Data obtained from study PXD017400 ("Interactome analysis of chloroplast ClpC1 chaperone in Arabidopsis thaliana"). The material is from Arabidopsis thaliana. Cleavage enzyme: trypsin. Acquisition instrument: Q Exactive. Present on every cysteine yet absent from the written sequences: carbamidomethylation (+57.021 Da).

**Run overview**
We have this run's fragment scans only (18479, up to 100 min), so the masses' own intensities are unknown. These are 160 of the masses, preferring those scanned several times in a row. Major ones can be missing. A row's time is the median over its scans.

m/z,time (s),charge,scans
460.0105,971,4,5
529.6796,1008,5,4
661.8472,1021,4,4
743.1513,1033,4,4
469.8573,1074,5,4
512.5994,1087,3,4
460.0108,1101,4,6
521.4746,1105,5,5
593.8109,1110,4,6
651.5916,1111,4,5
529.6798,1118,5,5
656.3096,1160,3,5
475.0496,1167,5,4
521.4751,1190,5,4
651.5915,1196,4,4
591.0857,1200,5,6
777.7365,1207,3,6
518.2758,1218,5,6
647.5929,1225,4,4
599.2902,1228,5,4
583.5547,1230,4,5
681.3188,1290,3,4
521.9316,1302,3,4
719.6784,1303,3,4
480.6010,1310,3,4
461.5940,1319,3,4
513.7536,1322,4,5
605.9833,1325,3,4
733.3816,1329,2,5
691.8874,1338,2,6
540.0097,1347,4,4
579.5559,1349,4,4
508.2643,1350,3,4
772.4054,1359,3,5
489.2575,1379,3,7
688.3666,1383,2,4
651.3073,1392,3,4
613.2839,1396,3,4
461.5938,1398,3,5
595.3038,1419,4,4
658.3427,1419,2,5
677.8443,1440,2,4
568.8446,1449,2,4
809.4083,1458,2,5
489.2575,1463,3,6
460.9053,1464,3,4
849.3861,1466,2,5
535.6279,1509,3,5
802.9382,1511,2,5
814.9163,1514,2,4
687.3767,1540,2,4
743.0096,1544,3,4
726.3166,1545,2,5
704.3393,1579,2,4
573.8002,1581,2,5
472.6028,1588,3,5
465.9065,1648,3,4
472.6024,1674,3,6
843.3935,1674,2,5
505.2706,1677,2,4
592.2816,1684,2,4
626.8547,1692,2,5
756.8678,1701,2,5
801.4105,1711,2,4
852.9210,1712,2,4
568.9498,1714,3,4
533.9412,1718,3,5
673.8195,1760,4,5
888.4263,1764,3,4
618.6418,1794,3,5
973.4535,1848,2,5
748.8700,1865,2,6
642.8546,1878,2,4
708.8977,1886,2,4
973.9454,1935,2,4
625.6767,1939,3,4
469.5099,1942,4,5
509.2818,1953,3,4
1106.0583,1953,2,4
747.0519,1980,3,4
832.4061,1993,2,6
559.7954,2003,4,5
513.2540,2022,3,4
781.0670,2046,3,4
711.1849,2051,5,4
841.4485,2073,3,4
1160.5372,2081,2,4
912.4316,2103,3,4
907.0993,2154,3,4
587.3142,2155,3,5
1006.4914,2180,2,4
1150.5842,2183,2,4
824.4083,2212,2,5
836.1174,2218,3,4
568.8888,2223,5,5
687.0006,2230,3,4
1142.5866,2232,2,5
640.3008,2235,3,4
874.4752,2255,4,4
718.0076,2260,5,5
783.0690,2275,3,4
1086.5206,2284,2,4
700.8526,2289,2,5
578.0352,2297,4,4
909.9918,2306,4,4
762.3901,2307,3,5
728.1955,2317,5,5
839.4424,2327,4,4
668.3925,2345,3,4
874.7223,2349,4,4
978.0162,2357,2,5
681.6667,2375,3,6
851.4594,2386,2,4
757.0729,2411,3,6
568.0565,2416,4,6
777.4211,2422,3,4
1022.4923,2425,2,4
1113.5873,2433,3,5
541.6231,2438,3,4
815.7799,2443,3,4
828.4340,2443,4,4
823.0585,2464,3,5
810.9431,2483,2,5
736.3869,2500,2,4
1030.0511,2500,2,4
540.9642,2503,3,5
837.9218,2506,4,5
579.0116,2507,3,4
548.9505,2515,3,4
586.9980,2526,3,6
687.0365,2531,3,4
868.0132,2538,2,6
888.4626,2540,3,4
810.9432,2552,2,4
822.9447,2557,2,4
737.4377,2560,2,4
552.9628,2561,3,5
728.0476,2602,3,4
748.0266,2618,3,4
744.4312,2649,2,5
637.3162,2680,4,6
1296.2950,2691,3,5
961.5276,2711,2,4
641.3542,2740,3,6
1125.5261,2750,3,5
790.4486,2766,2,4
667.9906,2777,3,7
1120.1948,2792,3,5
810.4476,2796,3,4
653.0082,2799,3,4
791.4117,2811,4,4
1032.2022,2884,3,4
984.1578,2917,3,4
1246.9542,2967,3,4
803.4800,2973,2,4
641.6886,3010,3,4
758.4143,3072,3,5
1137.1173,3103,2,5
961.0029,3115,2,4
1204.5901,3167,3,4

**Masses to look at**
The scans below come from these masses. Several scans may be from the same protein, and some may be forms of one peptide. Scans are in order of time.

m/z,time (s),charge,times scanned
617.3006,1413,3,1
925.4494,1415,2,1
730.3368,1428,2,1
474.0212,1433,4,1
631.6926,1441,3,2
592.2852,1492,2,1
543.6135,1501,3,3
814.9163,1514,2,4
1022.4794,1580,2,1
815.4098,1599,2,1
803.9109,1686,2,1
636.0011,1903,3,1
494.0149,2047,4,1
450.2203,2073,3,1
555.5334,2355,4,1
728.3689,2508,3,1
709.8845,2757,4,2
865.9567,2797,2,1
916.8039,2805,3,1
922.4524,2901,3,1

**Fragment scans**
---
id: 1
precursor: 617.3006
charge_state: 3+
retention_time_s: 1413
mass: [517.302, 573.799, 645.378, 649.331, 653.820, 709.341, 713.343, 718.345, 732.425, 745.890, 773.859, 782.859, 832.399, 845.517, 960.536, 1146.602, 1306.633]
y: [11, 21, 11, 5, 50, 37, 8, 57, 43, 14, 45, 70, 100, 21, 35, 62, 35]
Rank 1: SVVEECGEDISKEQLK (prob. 0.99)
From: Citrate synthase 4, mitochondrial (CSY4, P20115)
Peak identities: 517.30 y(4), 573.80 y(10)(2+), 653.82 y(11)(2+), 709.34 y(12)-H2O(2+), 718.35 y(12)(2+), 732.43 y(6), 773.86 y(13)-H2O(2+), 782.86 y(13)(2+), 832.40 y(14)(2+), 845.52 y(7), 960.54 y(8), 1146.60 y(10), 1306.63 y(11)

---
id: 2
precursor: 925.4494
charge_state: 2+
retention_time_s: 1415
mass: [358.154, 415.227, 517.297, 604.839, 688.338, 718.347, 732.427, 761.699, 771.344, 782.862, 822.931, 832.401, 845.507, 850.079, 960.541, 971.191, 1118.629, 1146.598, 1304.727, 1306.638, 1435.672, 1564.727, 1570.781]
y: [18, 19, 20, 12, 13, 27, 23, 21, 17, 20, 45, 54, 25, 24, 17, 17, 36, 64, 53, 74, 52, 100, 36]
Same neutral mass as scan 1, in a different charge state and at about the same time. The peaks in common include that scan's y(6), y(7), y(8), y(10), y(11), y(12)(2+), y(13)(2+) and y(14)(2+).
Rank 1: SVVEECGEDISKEQLK (prob. 0.99)
From: Citrate synthase 4, mitochondrial (CSY4, P20115)
Peak identities: 415.23 b(4), 517.30 y(4), 718.35 y(12)(2+), 732.43 y(6), 782.86 y(13)(2+), 832.40 y(14)(2+), 845.51 y(7), 960.54 y(8), 1146.60 y(10), 1306.64 y(11), 1435.67 y(12), 1564.73 y(13)

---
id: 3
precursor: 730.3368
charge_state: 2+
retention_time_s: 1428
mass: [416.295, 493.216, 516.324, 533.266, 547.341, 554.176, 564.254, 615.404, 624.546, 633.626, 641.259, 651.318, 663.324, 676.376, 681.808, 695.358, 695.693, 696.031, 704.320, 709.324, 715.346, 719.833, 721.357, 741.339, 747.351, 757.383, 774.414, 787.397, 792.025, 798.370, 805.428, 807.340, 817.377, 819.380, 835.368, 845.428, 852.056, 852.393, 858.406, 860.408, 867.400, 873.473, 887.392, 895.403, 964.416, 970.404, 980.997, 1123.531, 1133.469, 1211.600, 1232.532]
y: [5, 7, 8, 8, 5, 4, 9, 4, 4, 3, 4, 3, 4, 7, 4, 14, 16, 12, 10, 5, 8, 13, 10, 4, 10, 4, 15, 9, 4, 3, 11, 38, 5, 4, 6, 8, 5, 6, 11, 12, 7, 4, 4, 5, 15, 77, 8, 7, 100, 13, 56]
Rank 1: INVYYNEASCGR(me) (prob. 0.85)
From: Tubulin beta-3 chain (TUBB3, Q9ASR0)
Peak identities: 493.22 y(4), 564.25 y(5), 807.34 y(7), 970.40 y(8), 1133.47 y(9), 1232.53 y(10)

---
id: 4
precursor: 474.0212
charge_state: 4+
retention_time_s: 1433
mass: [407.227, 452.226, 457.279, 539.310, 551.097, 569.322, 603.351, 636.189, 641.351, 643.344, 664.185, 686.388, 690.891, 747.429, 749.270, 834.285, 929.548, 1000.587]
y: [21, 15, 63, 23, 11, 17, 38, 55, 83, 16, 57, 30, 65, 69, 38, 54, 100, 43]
Rank 1: TLGQLVSGHAPTKPVYPK (prob. 0.90)
From: Protein ECERIFERUM 2 (CER2, Q39048)
Peak identities: 407.23 y(3), 569.32 y(10)(2+), 603.35 y(5), 641.35 y(12)(2+), 686.39 internal-PTKPVY, 690.89 y(13)(2+), 747.43 y(14)(2+), 929.55 y(8), 1000.59 y(9)

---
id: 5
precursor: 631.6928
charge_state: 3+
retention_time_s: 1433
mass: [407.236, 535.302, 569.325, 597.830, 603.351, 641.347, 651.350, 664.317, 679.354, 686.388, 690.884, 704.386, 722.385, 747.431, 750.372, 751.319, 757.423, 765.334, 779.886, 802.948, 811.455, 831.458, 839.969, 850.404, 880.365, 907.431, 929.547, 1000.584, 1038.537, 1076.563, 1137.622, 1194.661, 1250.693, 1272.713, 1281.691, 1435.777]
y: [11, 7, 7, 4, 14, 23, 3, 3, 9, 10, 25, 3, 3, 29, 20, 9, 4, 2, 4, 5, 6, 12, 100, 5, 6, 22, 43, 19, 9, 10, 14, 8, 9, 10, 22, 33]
The same neutral mass as scan 4, at another charge and at about the same time. Shared peaks include that scan's y(3), y(5), y(8), y(9), y(10)(2+), y(12)(2+), y(13)(2+) and y(14)(2+).
Rank 1: TLGQLVSGHAPTKPVYPK (prob. 0.99)
From: Protein ECERIFERUM 2 (CER2, Q39048)
Peak identities: 407.24 y(3), 569.33 y(10)(2+), 597.83 y(11)(2+), 603.35 y(5), 641.35 y(12)(2+), 686.39 internal-PTKPVY, 690.88 y(13)(2+), 747.43 y(14)(2+), 802.95 y(15)-NH3(2+), 811.46 y(15)(2+), 831.46 y(16)-NH3(2+), 839.97 y(16)(2+), 929.55 y(8), 1000.58 y(9), 1194.66 y(11), 1272.71 b(13)-H2O, 1281.69 y(12)

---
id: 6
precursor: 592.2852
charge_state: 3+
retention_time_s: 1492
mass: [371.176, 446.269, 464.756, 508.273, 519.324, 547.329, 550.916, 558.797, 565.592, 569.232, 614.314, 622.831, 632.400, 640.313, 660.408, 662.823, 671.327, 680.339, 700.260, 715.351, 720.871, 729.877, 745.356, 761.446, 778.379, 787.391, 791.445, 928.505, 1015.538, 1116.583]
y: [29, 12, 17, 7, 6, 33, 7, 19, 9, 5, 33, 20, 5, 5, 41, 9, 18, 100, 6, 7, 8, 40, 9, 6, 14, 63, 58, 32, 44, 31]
Rank 1: SNDVDQTSHMLTVATR (prob. 0.99)
From: Ubiquitin carboxyl-terminal hydrolase 6 (UBP6, Q949Y0)
Peak identities: 446.27 y(4), 464.76 y(8)(2+), 508.27 y(9)(2+), 547.33 y(5), 558.80 y(10)(2+), 614.31 y(11)-NH3(2+), 622.83 y(11)(2+), 660.41 y(6), 671.33 y(12)-H2O(2+), 680.34 y(12)(2+), 720.87 y(13)-H2O(2+), 729.88 y(13)(2+), 778.38 y(14)-H2O(2+), 787.39 y(14)(2+), 791.45 y(7), 928.51 y(8), 1015.54 y(9), 1116.58 y(10)

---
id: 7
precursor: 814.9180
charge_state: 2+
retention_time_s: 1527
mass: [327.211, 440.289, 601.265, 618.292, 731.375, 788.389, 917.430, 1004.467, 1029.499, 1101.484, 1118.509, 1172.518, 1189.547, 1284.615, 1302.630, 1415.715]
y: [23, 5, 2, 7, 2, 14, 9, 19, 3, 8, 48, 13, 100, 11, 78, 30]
Rank 1: NVIIANSEGIQEADR (prob. 0.99)
From: Glucose-1-phosphate adenylyltransferase large subunit 1, chloroplastic (ADG2, P55229)
Peak identities: 440.29 b(4), 601.27 y(5)-NH3, 618.29 y(5), 731.38 y(6), 788.39 y(7), 917.43 y(8), 1004.47 y(9), 1101.48 y(10)-NH3, 1118.51 y(10), 1172.52 y(11)-NH3, 1189.55 y(11), 1284.62 y(12)-H2O, 1302.63 y(12), 1415.72 y(13)

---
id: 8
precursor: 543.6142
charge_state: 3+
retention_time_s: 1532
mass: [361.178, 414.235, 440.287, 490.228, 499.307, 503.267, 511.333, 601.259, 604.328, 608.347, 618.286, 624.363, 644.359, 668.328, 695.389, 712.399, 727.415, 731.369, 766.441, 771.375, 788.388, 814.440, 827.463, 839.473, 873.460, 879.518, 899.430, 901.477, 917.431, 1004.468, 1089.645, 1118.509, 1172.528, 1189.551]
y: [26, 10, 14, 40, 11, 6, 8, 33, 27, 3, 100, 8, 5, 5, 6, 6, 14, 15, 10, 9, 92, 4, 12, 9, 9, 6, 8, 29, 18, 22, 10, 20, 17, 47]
Same neutral mass as scan 7, in a different charge state and at about the same time. Shared peaks include scan 7's b(4), y(5), y(6), y(7), y(8), y(9), y(10) and y(11).
Rank 1: NVIIANSEGIQEADR (prob. 0.99)
From: Glucose-1-phosphate adenylyltransferase large subunit 1, chloroplastic (ADG2, P55229)
Peak identities: 361.18 y(3), 440.29 b(4), 490.23 y(4), 511.33 b(5), 601.26 y(5)-NH3, 608.35 b(6)-NH3, 618.29 y(5), 712.40 b(7), 731.37 y(6), 771.38 y(7)-NH3, 788.39 y(7), 899.43 y(8)-H2O, 917.43 y(8), 1004.47 y(9), 1118.51 y(10), 1172.53 y(11)-NH3, 1189.55 y(11)

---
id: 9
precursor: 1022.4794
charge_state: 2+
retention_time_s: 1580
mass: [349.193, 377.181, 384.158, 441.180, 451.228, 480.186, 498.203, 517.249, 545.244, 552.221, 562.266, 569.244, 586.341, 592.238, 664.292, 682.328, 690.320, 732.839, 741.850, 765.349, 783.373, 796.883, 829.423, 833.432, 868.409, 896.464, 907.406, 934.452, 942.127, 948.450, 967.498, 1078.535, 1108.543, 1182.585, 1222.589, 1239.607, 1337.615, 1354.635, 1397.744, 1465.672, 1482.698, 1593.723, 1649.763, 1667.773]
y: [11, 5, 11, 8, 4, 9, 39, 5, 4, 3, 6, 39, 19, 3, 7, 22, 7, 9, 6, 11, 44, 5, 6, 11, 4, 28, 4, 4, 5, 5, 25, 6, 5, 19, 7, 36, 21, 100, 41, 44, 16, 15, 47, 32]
Rank 1: unassigned

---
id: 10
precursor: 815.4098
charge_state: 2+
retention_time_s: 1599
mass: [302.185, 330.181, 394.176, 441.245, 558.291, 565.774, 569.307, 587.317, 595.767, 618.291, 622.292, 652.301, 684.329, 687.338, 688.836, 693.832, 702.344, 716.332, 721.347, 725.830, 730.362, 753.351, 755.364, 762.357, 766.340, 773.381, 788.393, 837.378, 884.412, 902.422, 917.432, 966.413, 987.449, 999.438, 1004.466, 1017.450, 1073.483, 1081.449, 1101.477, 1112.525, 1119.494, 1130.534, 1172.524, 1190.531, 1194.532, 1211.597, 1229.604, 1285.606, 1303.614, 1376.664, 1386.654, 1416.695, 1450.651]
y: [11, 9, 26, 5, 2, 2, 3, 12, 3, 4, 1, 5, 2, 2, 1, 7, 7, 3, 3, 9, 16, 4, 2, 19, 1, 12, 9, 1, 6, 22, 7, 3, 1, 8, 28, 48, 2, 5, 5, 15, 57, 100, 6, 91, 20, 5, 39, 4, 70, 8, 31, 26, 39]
Against scan 7, this peptide measures about 0.98 Da heavier. Recurring here: scan 7's y(5), y(7), y(8) and y(9). Shifted by that mass: that scan's y(10) to 1119.49, y(11) to 1190.53, y(12) to 1303.61, y(13) to 1416.70.
Rank 1: NVIIAN(deam)SEGIQEADR (prob. 0.99)
From: Glucose-1-phosphate adenylyltransferase large subunit 1, chloroplastic (ADG2, P55229)
Peak identities: 595.77 y(11)(2+), 618.29 y(5), 788.39 y(7), 917.43 y(8), 987.45 y(9)-NH3, 1004.47 y(9), 1101.48 y(10)-H2O, 1119.49 y(10), 1172.52 y(11)-H2O, 1190.53 y(11), 1285.61 y(12)-H2O, 1303.61 y(12), 1416.70 y(13)

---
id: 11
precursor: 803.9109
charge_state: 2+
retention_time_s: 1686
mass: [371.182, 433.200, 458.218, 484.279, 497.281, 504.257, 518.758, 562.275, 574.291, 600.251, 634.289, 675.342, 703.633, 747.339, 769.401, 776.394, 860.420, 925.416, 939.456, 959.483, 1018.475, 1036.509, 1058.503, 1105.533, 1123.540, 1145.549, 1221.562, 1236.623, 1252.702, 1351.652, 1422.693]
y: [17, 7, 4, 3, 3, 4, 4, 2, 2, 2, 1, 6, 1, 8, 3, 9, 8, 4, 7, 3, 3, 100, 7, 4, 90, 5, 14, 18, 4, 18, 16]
Rank 1: ALADISPYTTAQEAR (prob. 0.99)
From: hypothetical protein (AT9943_LOCUS8433, A0A7G2EF98)
Peak identities: 484.28 b(5), 518.76 y(9)(2+), 562.28 y(10)(2+), 574.29 y(5), 675.34 y(6), 776.39 y(7), 939.46 y(8), 1036.51 y(9), 1105.53 y(10)-H2O, 1123.54 y(10), 1236.62 y(11), 1351.65 y(12), 1422.69 y(13)

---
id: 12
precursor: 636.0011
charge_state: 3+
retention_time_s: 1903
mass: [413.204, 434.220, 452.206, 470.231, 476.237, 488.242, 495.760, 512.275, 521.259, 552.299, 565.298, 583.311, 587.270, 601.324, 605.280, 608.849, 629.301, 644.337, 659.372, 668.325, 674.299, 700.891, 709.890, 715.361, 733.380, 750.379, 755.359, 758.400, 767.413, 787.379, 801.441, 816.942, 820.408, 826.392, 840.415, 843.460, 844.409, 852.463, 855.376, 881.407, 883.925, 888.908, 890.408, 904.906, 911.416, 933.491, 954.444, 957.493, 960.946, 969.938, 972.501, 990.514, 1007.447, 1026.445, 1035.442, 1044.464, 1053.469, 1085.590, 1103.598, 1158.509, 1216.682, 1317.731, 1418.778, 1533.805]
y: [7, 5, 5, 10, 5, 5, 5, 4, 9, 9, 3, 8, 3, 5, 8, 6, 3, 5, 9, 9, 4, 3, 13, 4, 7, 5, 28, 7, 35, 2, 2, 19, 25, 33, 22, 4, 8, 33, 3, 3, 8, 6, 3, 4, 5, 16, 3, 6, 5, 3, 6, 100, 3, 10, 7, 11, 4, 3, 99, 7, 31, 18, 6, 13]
Rank 1: AMAVDTTILGLSKEEAEK (prob. 0.99)
From: Glucose-1-phosphate adenylyltransferase large subunit 1, chloroplastic (ADG2, P55229)
Peak identities: 476.24 y(4), 495.76 y(9)(2+), 552.30 y(10)(2+), 587.27 y(5)-H2O, 605.28 y(5), 608.85 y(11)(2+), 659.37 y(12)(2+), 700.89 y(13)-H2O(2+), 709.89 y(13)(2+), 715.36 y(6)-H2O, 733.38 y(6), 758.40 y(14)-H2O(2+), 767.41 y(14)(2+), 816.94 y(15)(2+), 820.41 y(7), 843.46 y(16)-H2O(2+), 852.46 y(16)(2+), 933.49 y(8), 972.50 y(9)-H2O, 990.51 y(9), 1085.59 y(10)-H2O, 1103.60 y(10), 1216.68 y(11), 1317.73 y(12), 1418.78 y(13), 1533.81 y(14)

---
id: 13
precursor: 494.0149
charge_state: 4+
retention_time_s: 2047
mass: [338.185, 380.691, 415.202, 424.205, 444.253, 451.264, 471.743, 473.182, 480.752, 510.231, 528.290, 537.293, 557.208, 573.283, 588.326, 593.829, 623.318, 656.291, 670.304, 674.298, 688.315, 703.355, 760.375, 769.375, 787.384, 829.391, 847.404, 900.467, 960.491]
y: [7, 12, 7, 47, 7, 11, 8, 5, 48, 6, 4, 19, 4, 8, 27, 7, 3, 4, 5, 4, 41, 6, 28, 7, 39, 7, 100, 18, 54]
Rank 1: SKDIEDVLILSGDHLYR (prob. 0.99)
From: Glucose-1-phosphate adenylyltransferase large subunit 1, chloroplastic (ADG2, P55229)
Peak identities: 338.19 y(2), 380.69 y(6)(2+), 415.20 y(7)-H2O(2+), 424.21 y(7)(2+), 444.25 b(4), 451.26 y(3), 471.74 y(8)-H2O(2+), 480.75 y(8)(2+), 528.29 y(9)-H2O(2+), 537.29 y(9)(2+), 573.28 b(5), 588.33 y(4), 593.83 y(10)(2+), 670.30 b(6)-H2O, 688.32 b(6), 703.36 y(5), 760.38 y(6), 769.38 b(7)-H2O, 787.38 b(7), 829.39 y(7)-H2O, 847.40 y(7), 900.47 b(8), 960.49 y(8)

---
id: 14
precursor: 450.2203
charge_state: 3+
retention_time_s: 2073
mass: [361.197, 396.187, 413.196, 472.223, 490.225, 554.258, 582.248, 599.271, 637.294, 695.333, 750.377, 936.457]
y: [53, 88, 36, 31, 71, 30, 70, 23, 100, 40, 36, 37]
Rank 1: QFHWLFEDAR (prob. 0.90)
From: Glucose-1-phosphate adenylyltransferase large subunit 1, chloroplastic (ADG2, P55229)
Peak identities: 413.20 b(3), 490.23 y(4), 582.25 b(4)-NH3, 599.27 b(4), 637.29 y(5), 695.33 b(5)-NH3, 750.38 y(6), 936.46 y(7)

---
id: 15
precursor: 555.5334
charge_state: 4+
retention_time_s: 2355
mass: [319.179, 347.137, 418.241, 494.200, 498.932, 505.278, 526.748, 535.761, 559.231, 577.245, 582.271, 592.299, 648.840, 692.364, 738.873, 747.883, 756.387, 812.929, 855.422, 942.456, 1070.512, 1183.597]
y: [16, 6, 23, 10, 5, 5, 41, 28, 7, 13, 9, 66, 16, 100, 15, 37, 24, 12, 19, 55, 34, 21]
Rank 1: NTMFTLQSLLQSYHHVSGR (prob. 0.99)
From: Protein ECERIFERUM 2 (CER2, Q39048)
Peak identities: 347.14 b(3), 418.24 y(4), 494.20 b(4), 526.75 y(9)-H2O(2+), 535.76 y(9)(2+), 577.25 b(5)-H2O, 592.30 y(10)(2+), 648.84 y(11)(2+), 692.36 y(6), 747.88 y(13)-NH3(2+), 756.39 y(13)(2+), 812.93 y(14)(2+), 855.42 y(7), 942.46 y(8), 1070.51 y(9), 1183.60 y(10)

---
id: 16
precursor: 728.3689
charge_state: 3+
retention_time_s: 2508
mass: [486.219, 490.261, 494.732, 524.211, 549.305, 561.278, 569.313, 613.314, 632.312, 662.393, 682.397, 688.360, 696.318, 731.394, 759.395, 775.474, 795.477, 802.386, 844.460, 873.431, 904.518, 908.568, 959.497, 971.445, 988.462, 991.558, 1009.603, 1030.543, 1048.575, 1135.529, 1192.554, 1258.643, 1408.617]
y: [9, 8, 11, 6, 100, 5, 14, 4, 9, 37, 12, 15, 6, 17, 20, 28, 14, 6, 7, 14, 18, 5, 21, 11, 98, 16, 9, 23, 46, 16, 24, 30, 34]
Rank 1: WRFPTANDFGSEIIPFSAK (prob. 0.98)
From: Glucose-1-phosphate adenylyltransferase large subunit 1, chloroplastic (ADG2, P55229)
Peak identities: 486.22 b(8)-NH3(2+), 490.26 b(3), 494.73 b(8)(2+), 549.31 y(5), 662.39 y(6), 688.36 b(5), 696.32 b(12)-NH3(2+), 759.40 b(6), 775.47 y(7), 873.43 b(7), 904.52 y(8), 971.45 b(8)-NH3, 988.46 b(8), 991.56 y(9), 1030.54 y(10)-H2O, 1048.58 y(10), 1135.53 b(9), 1192.55 b(10), 1408.62 b(12)
Probably co-isolated: VVDLADIVANNWK, 2+, precursor 728.89. Ions: 561.28 y(4), 632.31 y(5), 959.50 y(8), 1258.64 y(11)

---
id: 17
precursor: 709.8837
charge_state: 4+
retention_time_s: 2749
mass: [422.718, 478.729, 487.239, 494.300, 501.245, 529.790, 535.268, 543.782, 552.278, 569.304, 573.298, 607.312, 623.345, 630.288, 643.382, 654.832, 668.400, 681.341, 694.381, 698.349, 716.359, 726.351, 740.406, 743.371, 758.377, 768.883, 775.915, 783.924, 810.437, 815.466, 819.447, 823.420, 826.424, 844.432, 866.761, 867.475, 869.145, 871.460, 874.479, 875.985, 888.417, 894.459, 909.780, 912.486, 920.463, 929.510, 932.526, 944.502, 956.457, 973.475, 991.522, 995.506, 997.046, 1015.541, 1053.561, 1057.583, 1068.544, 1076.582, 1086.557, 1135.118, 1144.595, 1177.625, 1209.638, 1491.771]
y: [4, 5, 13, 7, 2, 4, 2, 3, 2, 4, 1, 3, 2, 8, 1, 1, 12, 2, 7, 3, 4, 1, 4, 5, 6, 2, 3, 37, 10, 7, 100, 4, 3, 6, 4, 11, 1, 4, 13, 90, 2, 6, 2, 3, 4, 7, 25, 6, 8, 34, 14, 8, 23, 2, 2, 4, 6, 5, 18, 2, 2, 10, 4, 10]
Rank 1: no confident match

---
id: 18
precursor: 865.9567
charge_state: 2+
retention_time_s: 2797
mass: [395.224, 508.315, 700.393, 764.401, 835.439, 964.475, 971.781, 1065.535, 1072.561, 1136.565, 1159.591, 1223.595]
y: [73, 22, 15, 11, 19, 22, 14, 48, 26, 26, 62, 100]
Rank 1: (pyro)-QAVLLSATEASEM(ox)ILR (prob. 0.90)
From: T-complex protein 1 subunit beta (CCT2, Q940P8)
Peak identities: 508.32 b(5), 764.40 y(6), 835.44 y(7), 964.48 y(8), 1065.54 y(9), 1072.56 y(10)-CH4SO, 1136.57 y(10), 1223.60 y(11)

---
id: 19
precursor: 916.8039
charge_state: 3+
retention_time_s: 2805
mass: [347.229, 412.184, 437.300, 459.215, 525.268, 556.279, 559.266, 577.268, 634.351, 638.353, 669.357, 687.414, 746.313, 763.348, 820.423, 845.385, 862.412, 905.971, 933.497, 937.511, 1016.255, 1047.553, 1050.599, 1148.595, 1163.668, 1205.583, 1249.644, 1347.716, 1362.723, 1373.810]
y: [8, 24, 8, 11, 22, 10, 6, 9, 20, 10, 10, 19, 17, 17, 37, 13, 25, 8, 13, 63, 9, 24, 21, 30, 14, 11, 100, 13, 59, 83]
Rank 1: EVYANWVPEGQIITTNLWSAELSK (prob. 0.90)
From: UDP-glucose 6-dehydrogenase 4 (UGD4, Q9FM01)
Peak identities: 347.23 y(3), 412.18 internal-PEGQ, 525.27 internal-PEGQI, 577.27 b(5), 634.35 y(6), 638.35 internal-PEGQII, 746.31 b(6)-NH3, 763.35 b(6), 820.42 y(7), 845.39 b(7)-NH3, 862.41 b(7), 933.50 y(8), 1047.55 y(9), 1148.60 y(10), 1249.64 y(11), 1362.72 y(12)

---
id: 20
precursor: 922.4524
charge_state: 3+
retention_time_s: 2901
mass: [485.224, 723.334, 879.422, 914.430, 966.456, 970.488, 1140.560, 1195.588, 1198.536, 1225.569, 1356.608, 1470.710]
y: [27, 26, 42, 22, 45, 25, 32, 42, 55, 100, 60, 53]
Rank 1: LTTPSFGDLNHLISATMSGVTCCLR(me) (prob. 0.40)
From: Tubulin beta-3 chain (TUBB3, Q9ASR0) (or a close relative), if the peptide is right
Peak identities: 723.33 y(5), 879.42 y(7), 966.46 y(8), 1198.54 y(10), 1225.57 y(22)(2+), 1356.61 y(12)

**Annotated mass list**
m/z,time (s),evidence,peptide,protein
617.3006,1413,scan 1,SVVEECGEDISKEQLK,CSY4
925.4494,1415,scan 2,SVVEECGEDISKEQLK,CSY4
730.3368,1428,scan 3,INVYYNEASCGR(me),TUBB3
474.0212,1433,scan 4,TLGQLVSGHAPTKPVYPK,CER2
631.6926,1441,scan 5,TLGQLVSGHAPTKPVYPK,CER2
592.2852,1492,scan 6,SNDVDQTSHMLTVATR,UBP6
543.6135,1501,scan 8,NVIIANSEGIQEADR,ADG2
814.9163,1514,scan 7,NVIIANSEGIQEADR,ADG2
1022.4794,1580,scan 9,unknown,-
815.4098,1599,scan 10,NVIIAN(deam)SEGIQEADR,ADG2
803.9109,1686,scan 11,ALADISPYTTAQEAR,hypothetical protein (A0A7G2EF98)
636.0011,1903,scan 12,AMAVDTTILGLSKEEAEK,ADG2
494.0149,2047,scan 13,SKDIEDVLILSGDHLYR,ADG2
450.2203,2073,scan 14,QFHWLFEDAR,ADG2
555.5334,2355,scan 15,NTMFTLQSLLQSYHHVSGR,CER2
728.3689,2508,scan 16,WRFPTANDFGSEIIPFSAK,ADG2
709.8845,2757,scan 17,unknown,-
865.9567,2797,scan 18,(pyro)-QAVLLSATEASEM(ox)ILR,CCT2
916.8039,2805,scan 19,EVYANWVPEGQIITTNLWSAELSK,UGD4
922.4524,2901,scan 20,LTTPSFGDLNHLISATMSGVTCCLR(me) (only a guess),"TUBB3 (or a close relative), if the peptide is right"

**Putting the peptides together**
- Scans 4, 5 and 15: 2 peptides of Protein ECERIFERUM 2 (CER2, Q39048). These scans cover residues 59-77 and 180-197 of its 421 residues.
- Scans 7, 8, 10, 12, 13, 14 and 16: 5 peptides of Glucose-1-phosphate adenylyltransferase large subunit 1, chloroplastic (ADG2, P55229). These scans cover residues 196-222, 279-296, 319-337 and 482-496 of its 522 residues.